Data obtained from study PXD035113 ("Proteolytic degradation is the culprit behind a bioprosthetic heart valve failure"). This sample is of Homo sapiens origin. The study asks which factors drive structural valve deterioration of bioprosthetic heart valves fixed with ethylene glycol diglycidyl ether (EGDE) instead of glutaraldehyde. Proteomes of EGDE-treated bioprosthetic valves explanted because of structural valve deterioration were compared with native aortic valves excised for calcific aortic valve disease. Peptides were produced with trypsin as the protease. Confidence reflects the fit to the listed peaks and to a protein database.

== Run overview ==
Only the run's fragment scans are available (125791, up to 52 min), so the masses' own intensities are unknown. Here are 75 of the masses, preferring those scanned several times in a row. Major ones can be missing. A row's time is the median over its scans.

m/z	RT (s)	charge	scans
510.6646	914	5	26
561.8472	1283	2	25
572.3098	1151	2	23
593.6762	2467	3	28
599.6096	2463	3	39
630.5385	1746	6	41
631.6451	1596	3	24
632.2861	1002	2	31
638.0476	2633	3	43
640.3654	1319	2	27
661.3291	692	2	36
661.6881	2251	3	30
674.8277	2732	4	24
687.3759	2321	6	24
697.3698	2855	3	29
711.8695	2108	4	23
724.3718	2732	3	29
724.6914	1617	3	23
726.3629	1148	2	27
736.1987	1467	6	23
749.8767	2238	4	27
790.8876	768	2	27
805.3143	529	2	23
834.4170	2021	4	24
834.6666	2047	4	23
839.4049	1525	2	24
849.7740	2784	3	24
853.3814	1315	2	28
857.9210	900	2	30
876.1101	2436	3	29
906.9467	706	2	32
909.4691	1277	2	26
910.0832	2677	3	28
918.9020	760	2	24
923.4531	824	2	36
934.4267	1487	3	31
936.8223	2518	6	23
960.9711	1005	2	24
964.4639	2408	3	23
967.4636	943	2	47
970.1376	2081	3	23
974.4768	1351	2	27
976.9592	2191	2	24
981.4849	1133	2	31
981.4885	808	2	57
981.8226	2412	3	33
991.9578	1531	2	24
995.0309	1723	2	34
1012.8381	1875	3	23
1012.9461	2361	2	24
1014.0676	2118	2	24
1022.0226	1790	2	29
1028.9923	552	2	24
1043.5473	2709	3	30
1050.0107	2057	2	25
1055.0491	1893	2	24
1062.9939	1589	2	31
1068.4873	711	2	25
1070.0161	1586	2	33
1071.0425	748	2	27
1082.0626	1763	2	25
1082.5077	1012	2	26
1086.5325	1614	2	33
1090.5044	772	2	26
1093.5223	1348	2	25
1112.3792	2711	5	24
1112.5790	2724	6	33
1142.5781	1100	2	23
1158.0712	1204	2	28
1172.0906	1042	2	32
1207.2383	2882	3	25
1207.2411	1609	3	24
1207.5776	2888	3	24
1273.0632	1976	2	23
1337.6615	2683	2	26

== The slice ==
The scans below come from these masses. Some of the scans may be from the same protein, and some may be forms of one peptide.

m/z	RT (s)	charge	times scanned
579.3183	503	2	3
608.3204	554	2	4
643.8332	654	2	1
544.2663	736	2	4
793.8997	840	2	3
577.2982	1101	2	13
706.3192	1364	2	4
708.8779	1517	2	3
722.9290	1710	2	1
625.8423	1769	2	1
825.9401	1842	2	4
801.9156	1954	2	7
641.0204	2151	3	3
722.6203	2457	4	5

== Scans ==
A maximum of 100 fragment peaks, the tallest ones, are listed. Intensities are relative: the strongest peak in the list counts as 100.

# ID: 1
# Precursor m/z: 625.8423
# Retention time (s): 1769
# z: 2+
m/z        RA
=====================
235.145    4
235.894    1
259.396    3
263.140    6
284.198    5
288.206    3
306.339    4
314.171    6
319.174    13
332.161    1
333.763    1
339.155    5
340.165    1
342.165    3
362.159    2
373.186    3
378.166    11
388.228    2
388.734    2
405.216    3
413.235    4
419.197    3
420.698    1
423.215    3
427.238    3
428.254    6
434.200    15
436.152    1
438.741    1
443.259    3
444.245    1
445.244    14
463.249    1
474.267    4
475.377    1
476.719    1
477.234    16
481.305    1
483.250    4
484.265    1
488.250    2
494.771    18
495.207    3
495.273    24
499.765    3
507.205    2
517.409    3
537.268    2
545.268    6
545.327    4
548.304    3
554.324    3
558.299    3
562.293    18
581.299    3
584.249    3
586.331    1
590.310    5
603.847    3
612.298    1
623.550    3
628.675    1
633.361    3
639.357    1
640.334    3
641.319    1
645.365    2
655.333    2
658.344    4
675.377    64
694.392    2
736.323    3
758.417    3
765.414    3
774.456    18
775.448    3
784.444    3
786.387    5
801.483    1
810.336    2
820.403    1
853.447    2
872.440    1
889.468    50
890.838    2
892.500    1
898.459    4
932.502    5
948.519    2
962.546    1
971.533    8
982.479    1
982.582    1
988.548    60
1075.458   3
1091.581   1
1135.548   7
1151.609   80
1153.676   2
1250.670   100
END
Rank 1: VYVDVLKDSGR (confident, 99%)
From: Apolipoprotein A-I (APOA1, P02647)
Fragment ions: 235.145: a2; 263.140: b2; 314.171: int VDV; 319.174: y3; 378.166: int YVD; 434.200: y4; 444.245: int LKDS; 445.244: y8(2+); 477.234: b4; 494.771: y9(2+); 545.268: y5-17; 558.299: b5-18; 562.293: y5; 658.344: y6-17; 675.377: y6; 774.456: y7; 872.440: y8-17; 889.468: y8; 932.502: b8; 971.533: y9-17; 988.548: y9; 1151.609: y10; 1250.670: p

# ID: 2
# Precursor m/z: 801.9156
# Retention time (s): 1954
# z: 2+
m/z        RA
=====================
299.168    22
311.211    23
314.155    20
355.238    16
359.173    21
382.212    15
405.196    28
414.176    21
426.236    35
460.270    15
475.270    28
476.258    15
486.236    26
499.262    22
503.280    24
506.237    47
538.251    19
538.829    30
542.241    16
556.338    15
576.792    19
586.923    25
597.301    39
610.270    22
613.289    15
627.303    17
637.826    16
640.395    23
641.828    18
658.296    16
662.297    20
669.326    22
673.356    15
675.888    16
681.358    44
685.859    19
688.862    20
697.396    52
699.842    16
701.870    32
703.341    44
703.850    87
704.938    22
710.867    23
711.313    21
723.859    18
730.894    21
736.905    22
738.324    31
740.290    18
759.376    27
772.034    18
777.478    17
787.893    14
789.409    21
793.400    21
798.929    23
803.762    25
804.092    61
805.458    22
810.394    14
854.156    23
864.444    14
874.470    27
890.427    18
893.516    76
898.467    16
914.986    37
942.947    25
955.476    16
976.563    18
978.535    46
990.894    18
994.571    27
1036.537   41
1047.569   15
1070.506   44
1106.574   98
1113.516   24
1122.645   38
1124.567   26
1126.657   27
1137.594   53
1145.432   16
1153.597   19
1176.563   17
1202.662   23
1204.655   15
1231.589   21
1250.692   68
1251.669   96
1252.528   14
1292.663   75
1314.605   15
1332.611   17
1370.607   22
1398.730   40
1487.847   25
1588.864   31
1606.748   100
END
Rank 1: LREQLGPVTQEFW (likely, 70%) / anything else (unlikely, 30%)
From: Apolipoprotein A-I (APOA1, P02647), if the peptide is right
Fragment ions: 382.212: b3-17; 697.396: b6; 793.400: p-17(2+); 893.516: b8; 976.563: b9-18; 994.571: b9; 1251.669: b11; 1398.730: b12

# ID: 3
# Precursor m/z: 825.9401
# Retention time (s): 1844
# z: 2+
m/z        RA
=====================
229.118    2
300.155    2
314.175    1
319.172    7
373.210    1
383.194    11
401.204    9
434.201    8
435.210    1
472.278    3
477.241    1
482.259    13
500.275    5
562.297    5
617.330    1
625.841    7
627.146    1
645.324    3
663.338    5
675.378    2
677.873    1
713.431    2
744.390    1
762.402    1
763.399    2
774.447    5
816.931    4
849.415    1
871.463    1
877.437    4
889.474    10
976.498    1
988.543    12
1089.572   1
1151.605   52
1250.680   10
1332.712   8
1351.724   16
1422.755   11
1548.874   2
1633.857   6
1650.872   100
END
Compared with scan 1, the neutral mass is about 400.20 Da heavier. Shared peaks include that scan's y3, y4, y5, y6, y7, y8, y9 and y10. Moved by the same mass: that scan's b2 to 663.338 (b6 here), b4 to 877.437 (b8 here), b8 to 1332.712 (b12 here).
Rank 1: DLATVYVDVLKDSGR (confident, 99%)
From: Apolipoprotein A-I (APOA1, P02647)
Fragment ions: 229.118: b2; 300.155: b3; 319.172: y3; 373.210: a4; 383.194: b4-18; 401.204: b4; 434.201: y4; 472.278: a5; 482.259: b5-18; 500.275: b5; 562.297: y5; 617.330: y11-17(2+); 625.841: y11(2+); 645.324: b6-18; 663.338: b6; 675.378: y6; 744.390: b7-18; 762.402: b7; 774.447: y7; 816.931: p-18(2+); 871.463: y8-18; 877.437: b8; 889.474: y8; 976.498: b9; 988.543: y9; 1089.572: b10; 1151.605: y10; 1250.680: y11; 1332.712: b12; 1351.724: y12; 1422.755: y13; 1650.872: p

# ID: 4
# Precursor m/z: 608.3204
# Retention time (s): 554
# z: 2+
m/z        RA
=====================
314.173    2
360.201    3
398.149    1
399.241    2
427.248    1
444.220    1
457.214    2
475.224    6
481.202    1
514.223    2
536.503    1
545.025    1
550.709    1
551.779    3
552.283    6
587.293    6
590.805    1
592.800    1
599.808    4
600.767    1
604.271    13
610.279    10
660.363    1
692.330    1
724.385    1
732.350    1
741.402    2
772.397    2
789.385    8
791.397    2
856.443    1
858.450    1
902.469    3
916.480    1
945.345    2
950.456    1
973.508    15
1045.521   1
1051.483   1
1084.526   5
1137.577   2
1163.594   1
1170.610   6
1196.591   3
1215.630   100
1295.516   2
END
Rank 1: LEALK(cm)ENGGAR (likely, 75%) / anything else (unlikely, 25%)
From: Apolipoprotein A-I (APOA1, P02647), if the peptide is right
Fragment ions: 314.173: b3; 360.201: y4; 457.214: y5-17; 551.779: y10(2+); 599.808: p-17(2+); 724.385: b6-18; 789.385: y7; 856.443: b7; 902.469: y8; 973.508: y9; 1215.630: p

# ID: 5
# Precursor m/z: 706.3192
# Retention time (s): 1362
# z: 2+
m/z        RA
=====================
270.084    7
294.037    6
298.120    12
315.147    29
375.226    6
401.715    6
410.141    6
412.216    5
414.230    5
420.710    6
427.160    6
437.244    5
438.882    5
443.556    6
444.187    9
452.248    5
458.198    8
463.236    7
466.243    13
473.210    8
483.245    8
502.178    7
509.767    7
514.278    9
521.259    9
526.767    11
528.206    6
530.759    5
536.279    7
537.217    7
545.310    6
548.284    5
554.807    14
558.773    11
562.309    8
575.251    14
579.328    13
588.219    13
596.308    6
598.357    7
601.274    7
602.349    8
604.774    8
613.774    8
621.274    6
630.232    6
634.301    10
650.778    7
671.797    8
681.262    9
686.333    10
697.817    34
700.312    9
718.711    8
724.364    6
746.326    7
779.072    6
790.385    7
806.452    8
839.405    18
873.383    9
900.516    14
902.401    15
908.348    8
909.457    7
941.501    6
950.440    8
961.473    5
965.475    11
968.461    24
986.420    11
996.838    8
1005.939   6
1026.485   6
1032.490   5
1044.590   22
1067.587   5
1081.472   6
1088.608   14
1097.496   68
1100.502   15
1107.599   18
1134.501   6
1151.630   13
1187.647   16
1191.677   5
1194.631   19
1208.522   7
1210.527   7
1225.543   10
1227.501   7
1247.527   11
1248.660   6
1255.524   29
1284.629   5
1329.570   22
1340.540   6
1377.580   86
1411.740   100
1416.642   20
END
Rank 1: WQEEMELYRQ (confident, 99%)
From: Apolipoprotein A-I (APOA1, P02647)
Fragment ions: 298.120: b2-17; 315.147: b2; 427.160: b3-17; 444.187: b3; 466.243: y3; 562.309: y4-17; 579.328: y4; 604.774: y9-17(2+); 697.817: p-17(2+); 839.405: y6; 950.440: y7-18; 968.461: y7; 1097.496: y8; 1208.522: y9-17; 1225.543: y9; 1247.527: b9-18

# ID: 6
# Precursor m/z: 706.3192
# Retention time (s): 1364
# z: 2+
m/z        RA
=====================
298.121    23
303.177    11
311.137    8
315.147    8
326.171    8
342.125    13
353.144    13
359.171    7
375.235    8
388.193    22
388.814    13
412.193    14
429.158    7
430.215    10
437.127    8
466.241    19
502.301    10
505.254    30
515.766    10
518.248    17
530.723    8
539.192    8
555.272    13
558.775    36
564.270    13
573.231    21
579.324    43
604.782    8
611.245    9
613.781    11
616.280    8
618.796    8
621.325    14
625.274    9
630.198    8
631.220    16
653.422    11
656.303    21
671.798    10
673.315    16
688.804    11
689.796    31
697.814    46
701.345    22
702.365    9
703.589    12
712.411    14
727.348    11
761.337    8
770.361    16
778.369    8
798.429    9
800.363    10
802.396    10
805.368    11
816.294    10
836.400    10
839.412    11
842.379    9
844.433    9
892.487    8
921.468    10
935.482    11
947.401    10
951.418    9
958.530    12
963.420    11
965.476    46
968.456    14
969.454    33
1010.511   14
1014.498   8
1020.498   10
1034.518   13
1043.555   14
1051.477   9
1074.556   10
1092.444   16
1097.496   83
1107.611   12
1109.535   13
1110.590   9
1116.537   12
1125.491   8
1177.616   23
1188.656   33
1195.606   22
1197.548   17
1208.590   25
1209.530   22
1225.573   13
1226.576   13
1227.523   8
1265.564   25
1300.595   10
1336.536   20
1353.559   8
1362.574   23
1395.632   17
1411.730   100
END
The same precursor as scan 5 and at about the same time. Recurring here: that scan's b2, y3, y4, y6, y7 and y8.
Rank 1: WQEEMELYRQ (confident, 99%)
From: Apolipoprotein A-I (APOA1, P02647)
Fragment ions: 298.121: b2-17; 303.177: y2; 315.147: b2; 466.241: y3; 573.231: b4; 579.324: y4; 697.814: p-17(2+); 816.294: b6-17; 839.412: y6; 951.418: y7-17; 968.456: y7; 1092.444: b8-17; 1097.496: y8; 1225.573: y9; 1226.576: y9 13C; 1265.564: b9

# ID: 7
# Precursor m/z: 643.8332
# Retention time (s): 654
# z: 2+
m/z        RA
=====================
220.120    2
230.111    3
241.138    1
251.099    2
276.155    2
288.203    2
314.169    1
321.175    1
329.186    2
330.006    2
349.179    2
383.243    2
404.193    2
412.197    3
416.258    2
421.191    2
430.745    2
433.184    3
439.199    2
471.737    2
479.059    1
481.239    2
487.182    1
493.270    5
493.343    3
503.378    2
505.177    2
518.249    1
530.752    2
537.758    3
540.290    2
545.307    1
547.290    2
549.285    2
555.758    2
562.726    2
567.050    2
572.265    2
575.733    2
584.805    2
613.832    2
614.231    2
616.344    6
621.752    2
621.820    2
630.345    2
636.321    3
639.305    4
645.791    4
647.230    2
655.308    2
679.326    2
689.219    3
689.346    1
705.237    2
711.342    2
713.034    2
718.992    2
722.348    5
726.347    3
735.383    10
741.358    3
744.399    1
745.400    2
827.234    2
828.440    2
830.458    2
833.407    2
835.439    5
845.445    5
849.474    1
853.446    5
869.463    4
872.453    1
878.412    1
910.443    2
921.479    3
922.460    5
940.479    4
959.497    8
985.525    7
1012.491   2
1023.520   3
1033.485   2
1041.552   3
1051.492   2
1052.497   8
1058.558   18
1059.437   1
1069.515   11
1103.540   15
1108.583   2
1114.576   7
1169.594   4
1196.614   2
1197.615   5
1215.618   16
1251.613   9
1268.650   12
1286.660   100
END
Rank 1: ATEHLSTLSEKA (confident, 99%)
From: Apolipoprotein A-I (APOA1, P02647)
Fragment ions: 329.186: y3-18; 421.191: b4-18; 439.199: b4; 481.239: int TEHL; 493.270: y9(2+); 549.285: y10-17(2+); 630.345: y6-18; 639.305: b6; 722.348: b7-18; 735.383: y7; 830.458: y8-18; 835.439: b8-18; 853.446: b8; 922.460: b9-18; 940.479: b9; 985.525: y9; 1051.492: b10-18; 1069.515: b10; 1114.576: y10; 1197.615: b11; 1215.618: y11; 1286.660: p

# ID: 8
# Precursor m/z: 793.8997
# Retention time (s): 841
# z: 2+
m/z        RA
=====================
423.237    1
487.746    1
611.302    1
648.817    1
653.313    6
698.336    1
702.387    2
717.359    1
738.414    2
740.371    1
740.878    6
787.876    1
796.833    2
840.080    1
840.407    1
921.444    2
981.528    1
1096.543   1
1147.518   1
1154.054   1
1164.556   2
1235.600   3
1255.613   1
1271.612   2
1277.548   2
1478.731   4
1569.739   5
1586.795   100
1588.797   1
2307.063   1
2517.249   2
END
Rank 1: THLAPYSDELRQ(deam)R (likely, 75%) / anything else (unlikely, 25%)
From: Apolipoprotein A-I (APOA1, P02647), if the peptide is right
Fragment ions: 423.237: b4; 698.336: b12-17(2+); 702.387: y5; 1147.518: y9-17; 1164.556: y9; 1235.600: y10; 1586.795: p

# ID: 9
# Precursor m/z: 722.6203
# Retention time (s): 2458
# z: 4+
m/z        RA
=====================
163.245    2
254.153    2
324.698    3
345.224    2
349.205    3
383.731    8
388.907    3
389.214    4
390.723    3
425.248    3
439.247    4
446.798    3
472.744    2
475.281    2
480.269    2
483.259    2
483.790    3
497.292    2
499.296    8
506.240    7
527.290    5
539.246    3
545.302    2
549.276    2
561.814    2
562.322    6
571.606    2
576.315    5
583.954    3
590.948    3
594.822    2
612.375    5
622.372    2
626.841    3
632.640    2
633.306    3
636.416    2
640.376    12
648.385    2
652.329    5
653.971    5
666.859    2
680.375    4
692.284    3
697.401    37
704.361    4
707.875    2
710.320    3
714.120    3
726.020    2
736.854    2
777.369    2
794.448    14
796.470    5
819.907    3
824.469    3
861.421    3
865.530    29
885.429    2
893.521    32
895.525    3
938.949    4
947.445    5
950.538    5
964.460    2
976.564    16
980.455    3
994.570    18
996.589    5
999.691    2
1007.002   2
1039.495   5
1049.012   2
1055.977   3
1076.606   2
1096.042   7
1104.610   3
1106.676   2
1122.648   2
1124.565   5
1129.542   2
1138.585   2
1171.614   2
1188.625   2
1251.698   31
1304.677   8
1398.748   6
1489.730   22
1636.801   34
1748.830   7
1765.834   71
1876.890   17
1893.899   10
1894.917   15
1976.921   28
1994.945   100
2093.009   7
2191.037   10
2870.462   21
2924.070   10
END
Rank 1: LREQLGPVTQEFWDNLEKETEGLR (confident, 99%)
From: Apolipoprotein A-I (APOA1, P02647)
Fragment ions: 345.224: y3; 349.205: b6(2+); 389.214: b7-17(2+); 472.744: y8-17(2+); 499.296: a4; 527.290: b4; 561.814: b10(2+); 594.822: y10(2+); 622.372: b5-18; 640.376: b5; 652.329: y11(2+); 680.375: b6-17; 697.401: b6; 704.361: y6; 736.854: y12-17(2+); 794.448: b7; 865.530: a8; 893.521: b8; 938.949: y15-17(2+); 947.445: y15(2+); 976.564: b9-18; 994.570: b9; 1096.042: y18(2+); 1104.610: b10-18; 1122.648: b10; 1124.565: y19(2+); 1171.614: y10-17; 1188.625: y10; 1398.748: b12; 1489.730: y12; 1636.801: y13; 1748.830: y14-17; 1765.834: y14; 1876.890: y15-17; 1893.899: y15; 1894.917: y15 13C; 1976.921: y16-18; 1994.945: y16; 2191.037: y18

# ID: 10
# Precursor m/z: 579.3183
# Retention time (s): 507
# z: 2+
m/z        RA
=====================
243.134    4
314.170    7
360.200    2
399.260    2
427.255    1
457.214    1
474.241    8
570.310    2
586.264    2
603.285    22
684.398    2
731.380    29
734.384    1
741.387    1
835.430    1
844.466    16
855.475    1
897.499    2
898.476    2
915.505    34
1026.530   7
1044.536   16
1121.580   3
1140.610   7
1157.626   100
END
Rank 1: LEALKENGGAR (confident, 99%)
From: Apolipoprotein A-I (APOA1, P02647)
Fragment ions: 243.134: b2; 314.170: b3; 360.200: y4; 399.260: a4; 427.255: b4; 457.214: y5-17; 474.241: y5; 570.310: p-18(2+); 586.264: y6-17; 603.285: y6; 684.398: b6; 731.380: y7; 844.466: y8; 897.499: y9-18; 898.476: y9-17; 915.505: y9; 1026.530: y10-18; 1044.536: y10; 1157.626: p

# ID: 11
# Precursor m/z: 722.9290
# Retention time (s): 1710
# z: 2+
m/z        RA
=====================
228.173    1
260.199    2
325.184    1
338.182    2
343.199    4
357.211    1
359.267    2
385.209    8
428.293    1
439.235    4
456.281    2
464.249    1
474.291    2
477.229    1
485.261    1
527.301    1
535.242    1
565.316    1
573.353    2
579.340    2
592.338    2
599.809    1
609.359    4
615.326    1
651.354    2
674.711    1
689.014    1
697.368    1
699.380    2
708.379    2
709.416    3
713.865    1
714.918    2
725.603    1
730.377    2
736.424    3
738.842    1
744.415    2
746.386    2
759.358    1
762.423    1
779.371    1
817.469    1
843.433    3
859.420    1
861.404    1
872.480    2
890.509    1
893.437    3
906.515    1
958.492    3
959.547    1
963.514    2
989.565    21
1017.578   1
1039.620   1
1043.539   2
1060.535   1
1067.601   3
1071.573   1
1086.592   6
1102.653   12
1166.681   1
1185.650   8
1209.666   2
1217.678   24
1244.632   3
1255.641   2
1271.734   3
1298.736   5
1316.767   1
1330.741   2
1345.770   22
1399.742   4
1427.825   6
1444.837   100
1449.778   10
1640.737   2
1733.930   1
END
Rank 1: VKDLAT(-h2o)VYVDVLK (probable, 85%) / anything else (unlikely, 15%)
From: Apolipoprotein A-I (APOA1, P02647)
Fragment ions: 228.173: b2; 260.199: y2; 325.184: b3-18; 343.199: b3; 357.211: int KDL; 359.267: y3; 456.281: b4; 474.291: y4; 573.353: y5; 592.338: b6-18; 709.416: b7; 736.424: y6; 817.469: y7-18; 872.480: b8; 989.565: y9; 1086.592: b10; 1102.653: y10; 1185.650: b11; 1217.678: y11; 1298.736: b12; 1345.770: y12; 1444.837: p

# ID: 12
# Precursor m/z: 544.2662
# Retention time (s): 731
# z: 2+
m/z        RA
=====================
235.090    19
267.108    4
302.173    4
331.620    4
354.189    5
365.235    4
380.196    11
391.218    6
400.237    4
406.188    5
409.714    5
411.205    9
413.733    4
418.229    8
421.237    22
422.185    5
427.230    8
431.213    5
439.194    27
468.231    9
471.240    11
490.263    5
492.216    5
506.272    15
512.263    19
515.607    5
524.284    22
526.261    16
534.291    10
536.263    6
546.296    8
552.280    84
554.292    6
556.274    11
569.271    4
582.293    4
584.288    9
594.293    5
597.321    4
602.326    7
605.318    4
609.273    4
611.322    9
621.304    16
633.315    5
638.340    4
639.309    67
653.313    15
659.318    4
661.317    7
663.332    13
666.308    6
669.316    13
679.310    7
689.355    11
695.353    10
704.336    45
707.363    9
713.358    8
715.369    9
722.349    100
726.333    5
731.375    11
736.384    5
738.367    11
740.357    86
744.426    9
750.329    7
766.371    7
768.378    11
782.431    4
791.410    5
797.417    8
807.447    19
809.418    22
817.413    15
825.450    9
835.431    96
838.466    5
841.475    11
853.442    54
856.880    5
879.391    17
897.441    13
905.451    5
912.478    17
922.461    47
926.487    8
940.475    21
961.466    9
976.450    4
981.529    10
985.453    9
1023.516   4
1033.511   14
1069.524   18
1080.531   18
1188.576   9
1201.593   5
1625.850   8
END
Compared with scan 7, this peptide measures about 199.13 Da lighter. Recurring here: scan 7's b4, b6, b8 and b9.
Rank 1: ATEHLSTLSE (confident, 99%)
From: Apolipoprotein A-I (APOA1, P02647)
Fragment ions: 235.090: y2; 267.108: int EH; 302.173: int LST; 380.196: int EHL; 427.230: b8(2+); 431.213: y4-18; 439.194: b4; 524.284: a5; 536.263: y5; 552.280: b5; 621.304: b6-18; 639.309: b6; 722.349: b7-18; 740.357: b7; 825.450: a8; 835.431: b8-18; 853.442: b8; 897.441: y8-18; 912.478: a9; 922.461: b9-18; 940.475: b9

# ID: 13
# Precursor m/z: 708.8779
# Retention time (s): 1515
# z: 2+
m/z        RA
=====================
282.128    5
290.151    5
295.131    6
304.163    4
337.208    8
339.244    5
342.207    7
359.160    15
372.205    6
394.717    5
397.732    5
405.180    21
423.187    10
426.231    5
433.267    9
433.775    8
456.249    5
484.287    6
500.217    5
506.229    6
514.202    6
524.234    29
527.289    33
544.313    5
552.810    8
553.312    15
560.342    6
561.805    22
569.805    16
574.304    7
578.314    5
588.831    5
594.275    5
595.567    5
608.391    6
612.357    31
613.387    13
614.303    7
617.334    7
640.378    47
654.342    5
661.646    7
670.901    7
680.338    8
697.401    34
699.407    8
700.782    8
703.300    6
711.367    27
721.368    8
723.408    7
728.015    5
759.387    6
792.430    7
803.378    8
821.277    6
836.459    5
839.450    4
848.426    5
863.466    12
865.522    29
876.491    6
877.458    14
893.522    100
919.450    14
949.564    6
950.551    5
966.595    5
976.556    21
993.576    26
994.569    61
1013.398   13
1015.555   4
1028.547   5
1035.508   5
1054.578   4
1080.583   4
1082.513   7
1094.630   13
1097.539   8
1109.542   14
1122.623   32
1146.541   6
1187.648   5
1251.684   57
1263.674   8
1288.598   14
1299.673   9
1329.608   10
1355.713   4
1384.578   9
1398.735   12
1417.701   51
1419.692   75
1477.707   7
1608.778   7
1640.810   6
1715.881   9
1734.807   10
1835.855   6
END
Compared with scan 9, this peptide measures about 1470.71 Da lighter. Recurring here: scan 9's b4, b5, b6, b8, b9 and b10. Moved by the same mass: scan 9's y14 to 295.131 (y2 here), y15 to 423.187 (y3 here), y16 to 524.234 (y4 here).
Rank 1: LREQLGPVTQEF (confident, 99%)
From: Apolipoprotein A-I (APOA1, P02647)
Fragment ions: 295.131: y2; 397.732: b7(2+); 405.180: y3-18; 423.187: y3; 506.229: y4-18; 524.234: y4; 527.289: b4; 552.810: b10-18(2+); 553.312: b10-17(2+); 617.334: b11-18(2+); 640.378: b5; 697.401: b6; 865.522: a8; 876.491: b8-17; 893.522: b8; 976.556: b9-18; 994.569: b9; 1094.630: a10; 1122.623: b10; 1251.684: b11

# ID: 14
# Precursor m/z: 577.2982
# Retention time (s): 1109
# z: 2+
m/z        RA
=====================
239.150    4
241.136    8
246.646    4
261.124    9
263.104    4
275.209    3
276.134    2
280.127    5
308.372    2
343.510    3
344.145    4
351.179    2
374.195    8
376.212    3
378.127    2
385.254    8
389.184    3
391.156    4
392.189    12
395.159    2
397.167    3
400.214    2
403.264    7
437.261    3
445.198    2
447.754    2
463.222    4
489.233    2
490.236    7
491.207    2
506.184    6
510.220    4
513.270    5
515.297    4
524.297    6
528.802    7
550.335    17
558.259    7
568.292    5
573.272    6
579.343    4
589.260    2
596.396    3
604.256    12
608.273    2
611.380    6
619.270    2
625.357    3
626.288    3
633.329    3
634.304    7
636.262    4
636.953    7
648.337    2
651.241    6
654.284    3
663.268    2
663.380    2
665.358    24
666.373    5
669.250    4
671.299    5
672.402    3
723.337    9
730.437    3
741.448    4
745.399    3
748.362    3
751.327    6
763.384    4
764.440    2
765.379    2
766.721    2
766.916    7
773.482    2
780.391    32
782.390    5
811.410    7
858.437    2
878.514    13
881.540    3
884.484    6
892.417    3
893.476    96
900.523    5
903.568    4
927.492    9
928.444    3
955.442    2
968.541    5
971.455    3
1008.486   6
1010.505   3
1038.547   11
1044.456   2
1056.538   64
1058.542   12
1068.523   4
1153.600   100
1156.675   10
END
Rank 1: PYLDDFQKK (confident, 99%)
From: Apolipoprotein A-I (APOA1, P02647)
Fragment ions: 261.124: b2; 275.209: y2; 344.145: int LDD; 378.127: int DDF; 385.254: y3-18; 403.264: y3; 489.233: b4; 550.335: y4; 568.292: p-18(2+); 604.256: b5; 648.337: y5-17; 665.358: y5; 723.337: a6; 751.327: b6; 780.391: y6; 893.476: y7; 1056.538: y8

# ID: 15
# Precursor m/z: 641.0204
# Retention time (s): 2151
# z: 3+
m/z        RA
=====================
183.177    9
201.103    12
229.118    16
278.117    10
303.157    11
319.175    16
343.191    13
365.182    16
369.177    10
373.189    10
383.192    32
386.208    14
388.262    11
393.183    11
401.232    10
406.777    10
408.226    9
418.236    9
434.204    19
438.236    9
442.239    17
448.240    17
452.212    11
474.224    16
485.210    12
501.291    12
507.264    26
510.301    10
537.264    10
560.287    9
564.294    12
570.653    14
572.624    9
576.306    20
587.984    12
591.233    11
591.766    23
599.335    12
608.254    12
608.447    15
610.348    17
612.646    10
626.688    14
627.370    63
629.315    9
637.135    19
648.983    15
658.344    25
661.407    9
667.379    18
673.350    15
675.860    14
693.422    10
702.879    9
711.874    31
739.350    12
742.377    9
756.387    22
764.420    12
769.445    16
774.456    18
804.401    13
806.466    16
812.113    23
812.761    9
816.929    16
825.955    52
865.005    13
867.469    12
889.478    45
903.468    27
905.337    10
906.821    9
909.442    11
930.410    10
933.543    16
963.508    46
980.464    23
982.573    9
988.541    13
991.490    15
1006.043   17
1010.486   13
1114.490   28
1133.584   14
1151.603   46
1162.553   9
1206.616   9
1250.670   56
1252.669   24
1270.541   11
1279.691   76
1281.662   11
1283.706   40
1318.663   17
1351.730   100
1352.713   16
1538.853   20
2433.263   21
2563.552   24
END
Against scan 3, the neutral mass is about 270.17 Da heavier. Shared peaks include scan 3's y3, y4, y7, y8, y9, y10, y11 and y12.
Rank 1: VK(carb)DLATVYVDVLKDSGR (likely, 80%) / (carb)-VKDLATVYVDVLKDSGR (unlikely, 10%)
From: Apolipoprotein A-I (APOA1, P02647)
Fragment ions (first sequence): 319.175: y3; 369.177: b3-17; 386.208: b3; 434.204: y4; 576.306: y10(2+); 658.344: y6-17; 702.879: y13-18(2+); 711.874: y13(2+); 774.456: y7; 816.929: y15-18(2+); 825.955: y15(2+); 889.478: y8; 988.541: y9; 1133.584: y10-18; 1151.603: y10; 1250.670: y11; 1351.730: y12

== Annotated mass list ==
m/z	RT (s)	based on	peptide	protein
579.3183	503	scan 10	LEALKENGGAR	APOA1
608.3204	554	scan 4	LEALK(cm)ENGGAR (uncertain)	APOA1, if the peptide is right
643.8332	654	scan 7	ATEHLSTLSEKA	APOA1
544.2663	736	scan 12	ATEHLSTLSE	APOA1
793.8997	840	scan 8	THLAPYSDELRQ(deam)R (uncertain)	APOA1, if the peptide is right
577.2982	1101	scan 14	PYLDDFQKK	APOA1
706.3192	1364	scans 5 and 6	WQEEMELYRQ	APOA1
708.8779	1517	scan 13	LREQLGPVTQEF	APOA1
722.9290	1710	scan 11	VKDLAT(-h2o)VYVDVLK	APOA1
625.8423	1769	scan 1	VYVDVLKDSGR	APOA1
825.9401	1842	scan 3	DLATVYVDVLKDSGR	APOA1
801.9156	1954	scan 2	LREQLGPVTQEFW (uncertain)	APOA1, if the peptide is right
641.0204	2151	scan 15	VK(carb)DLATVYVDVLKDSGR (site uncertain)	APOA1
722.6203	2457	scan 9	LREQLGPVTQEFWDNLEKETEGLR	APOA1

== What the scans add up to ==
- Scans 1, 3, 5, 6, 7, 9, 10, 11, 12, 13, 14 and 15: 11 peptides of Apolipoprotein A-I (APOA1, P02647). These scans cover residues 35-51, 84-107, 123-141, 202-212 and 220-231 of its 267 residues. Scans 2, 4 and 8 may belong here too.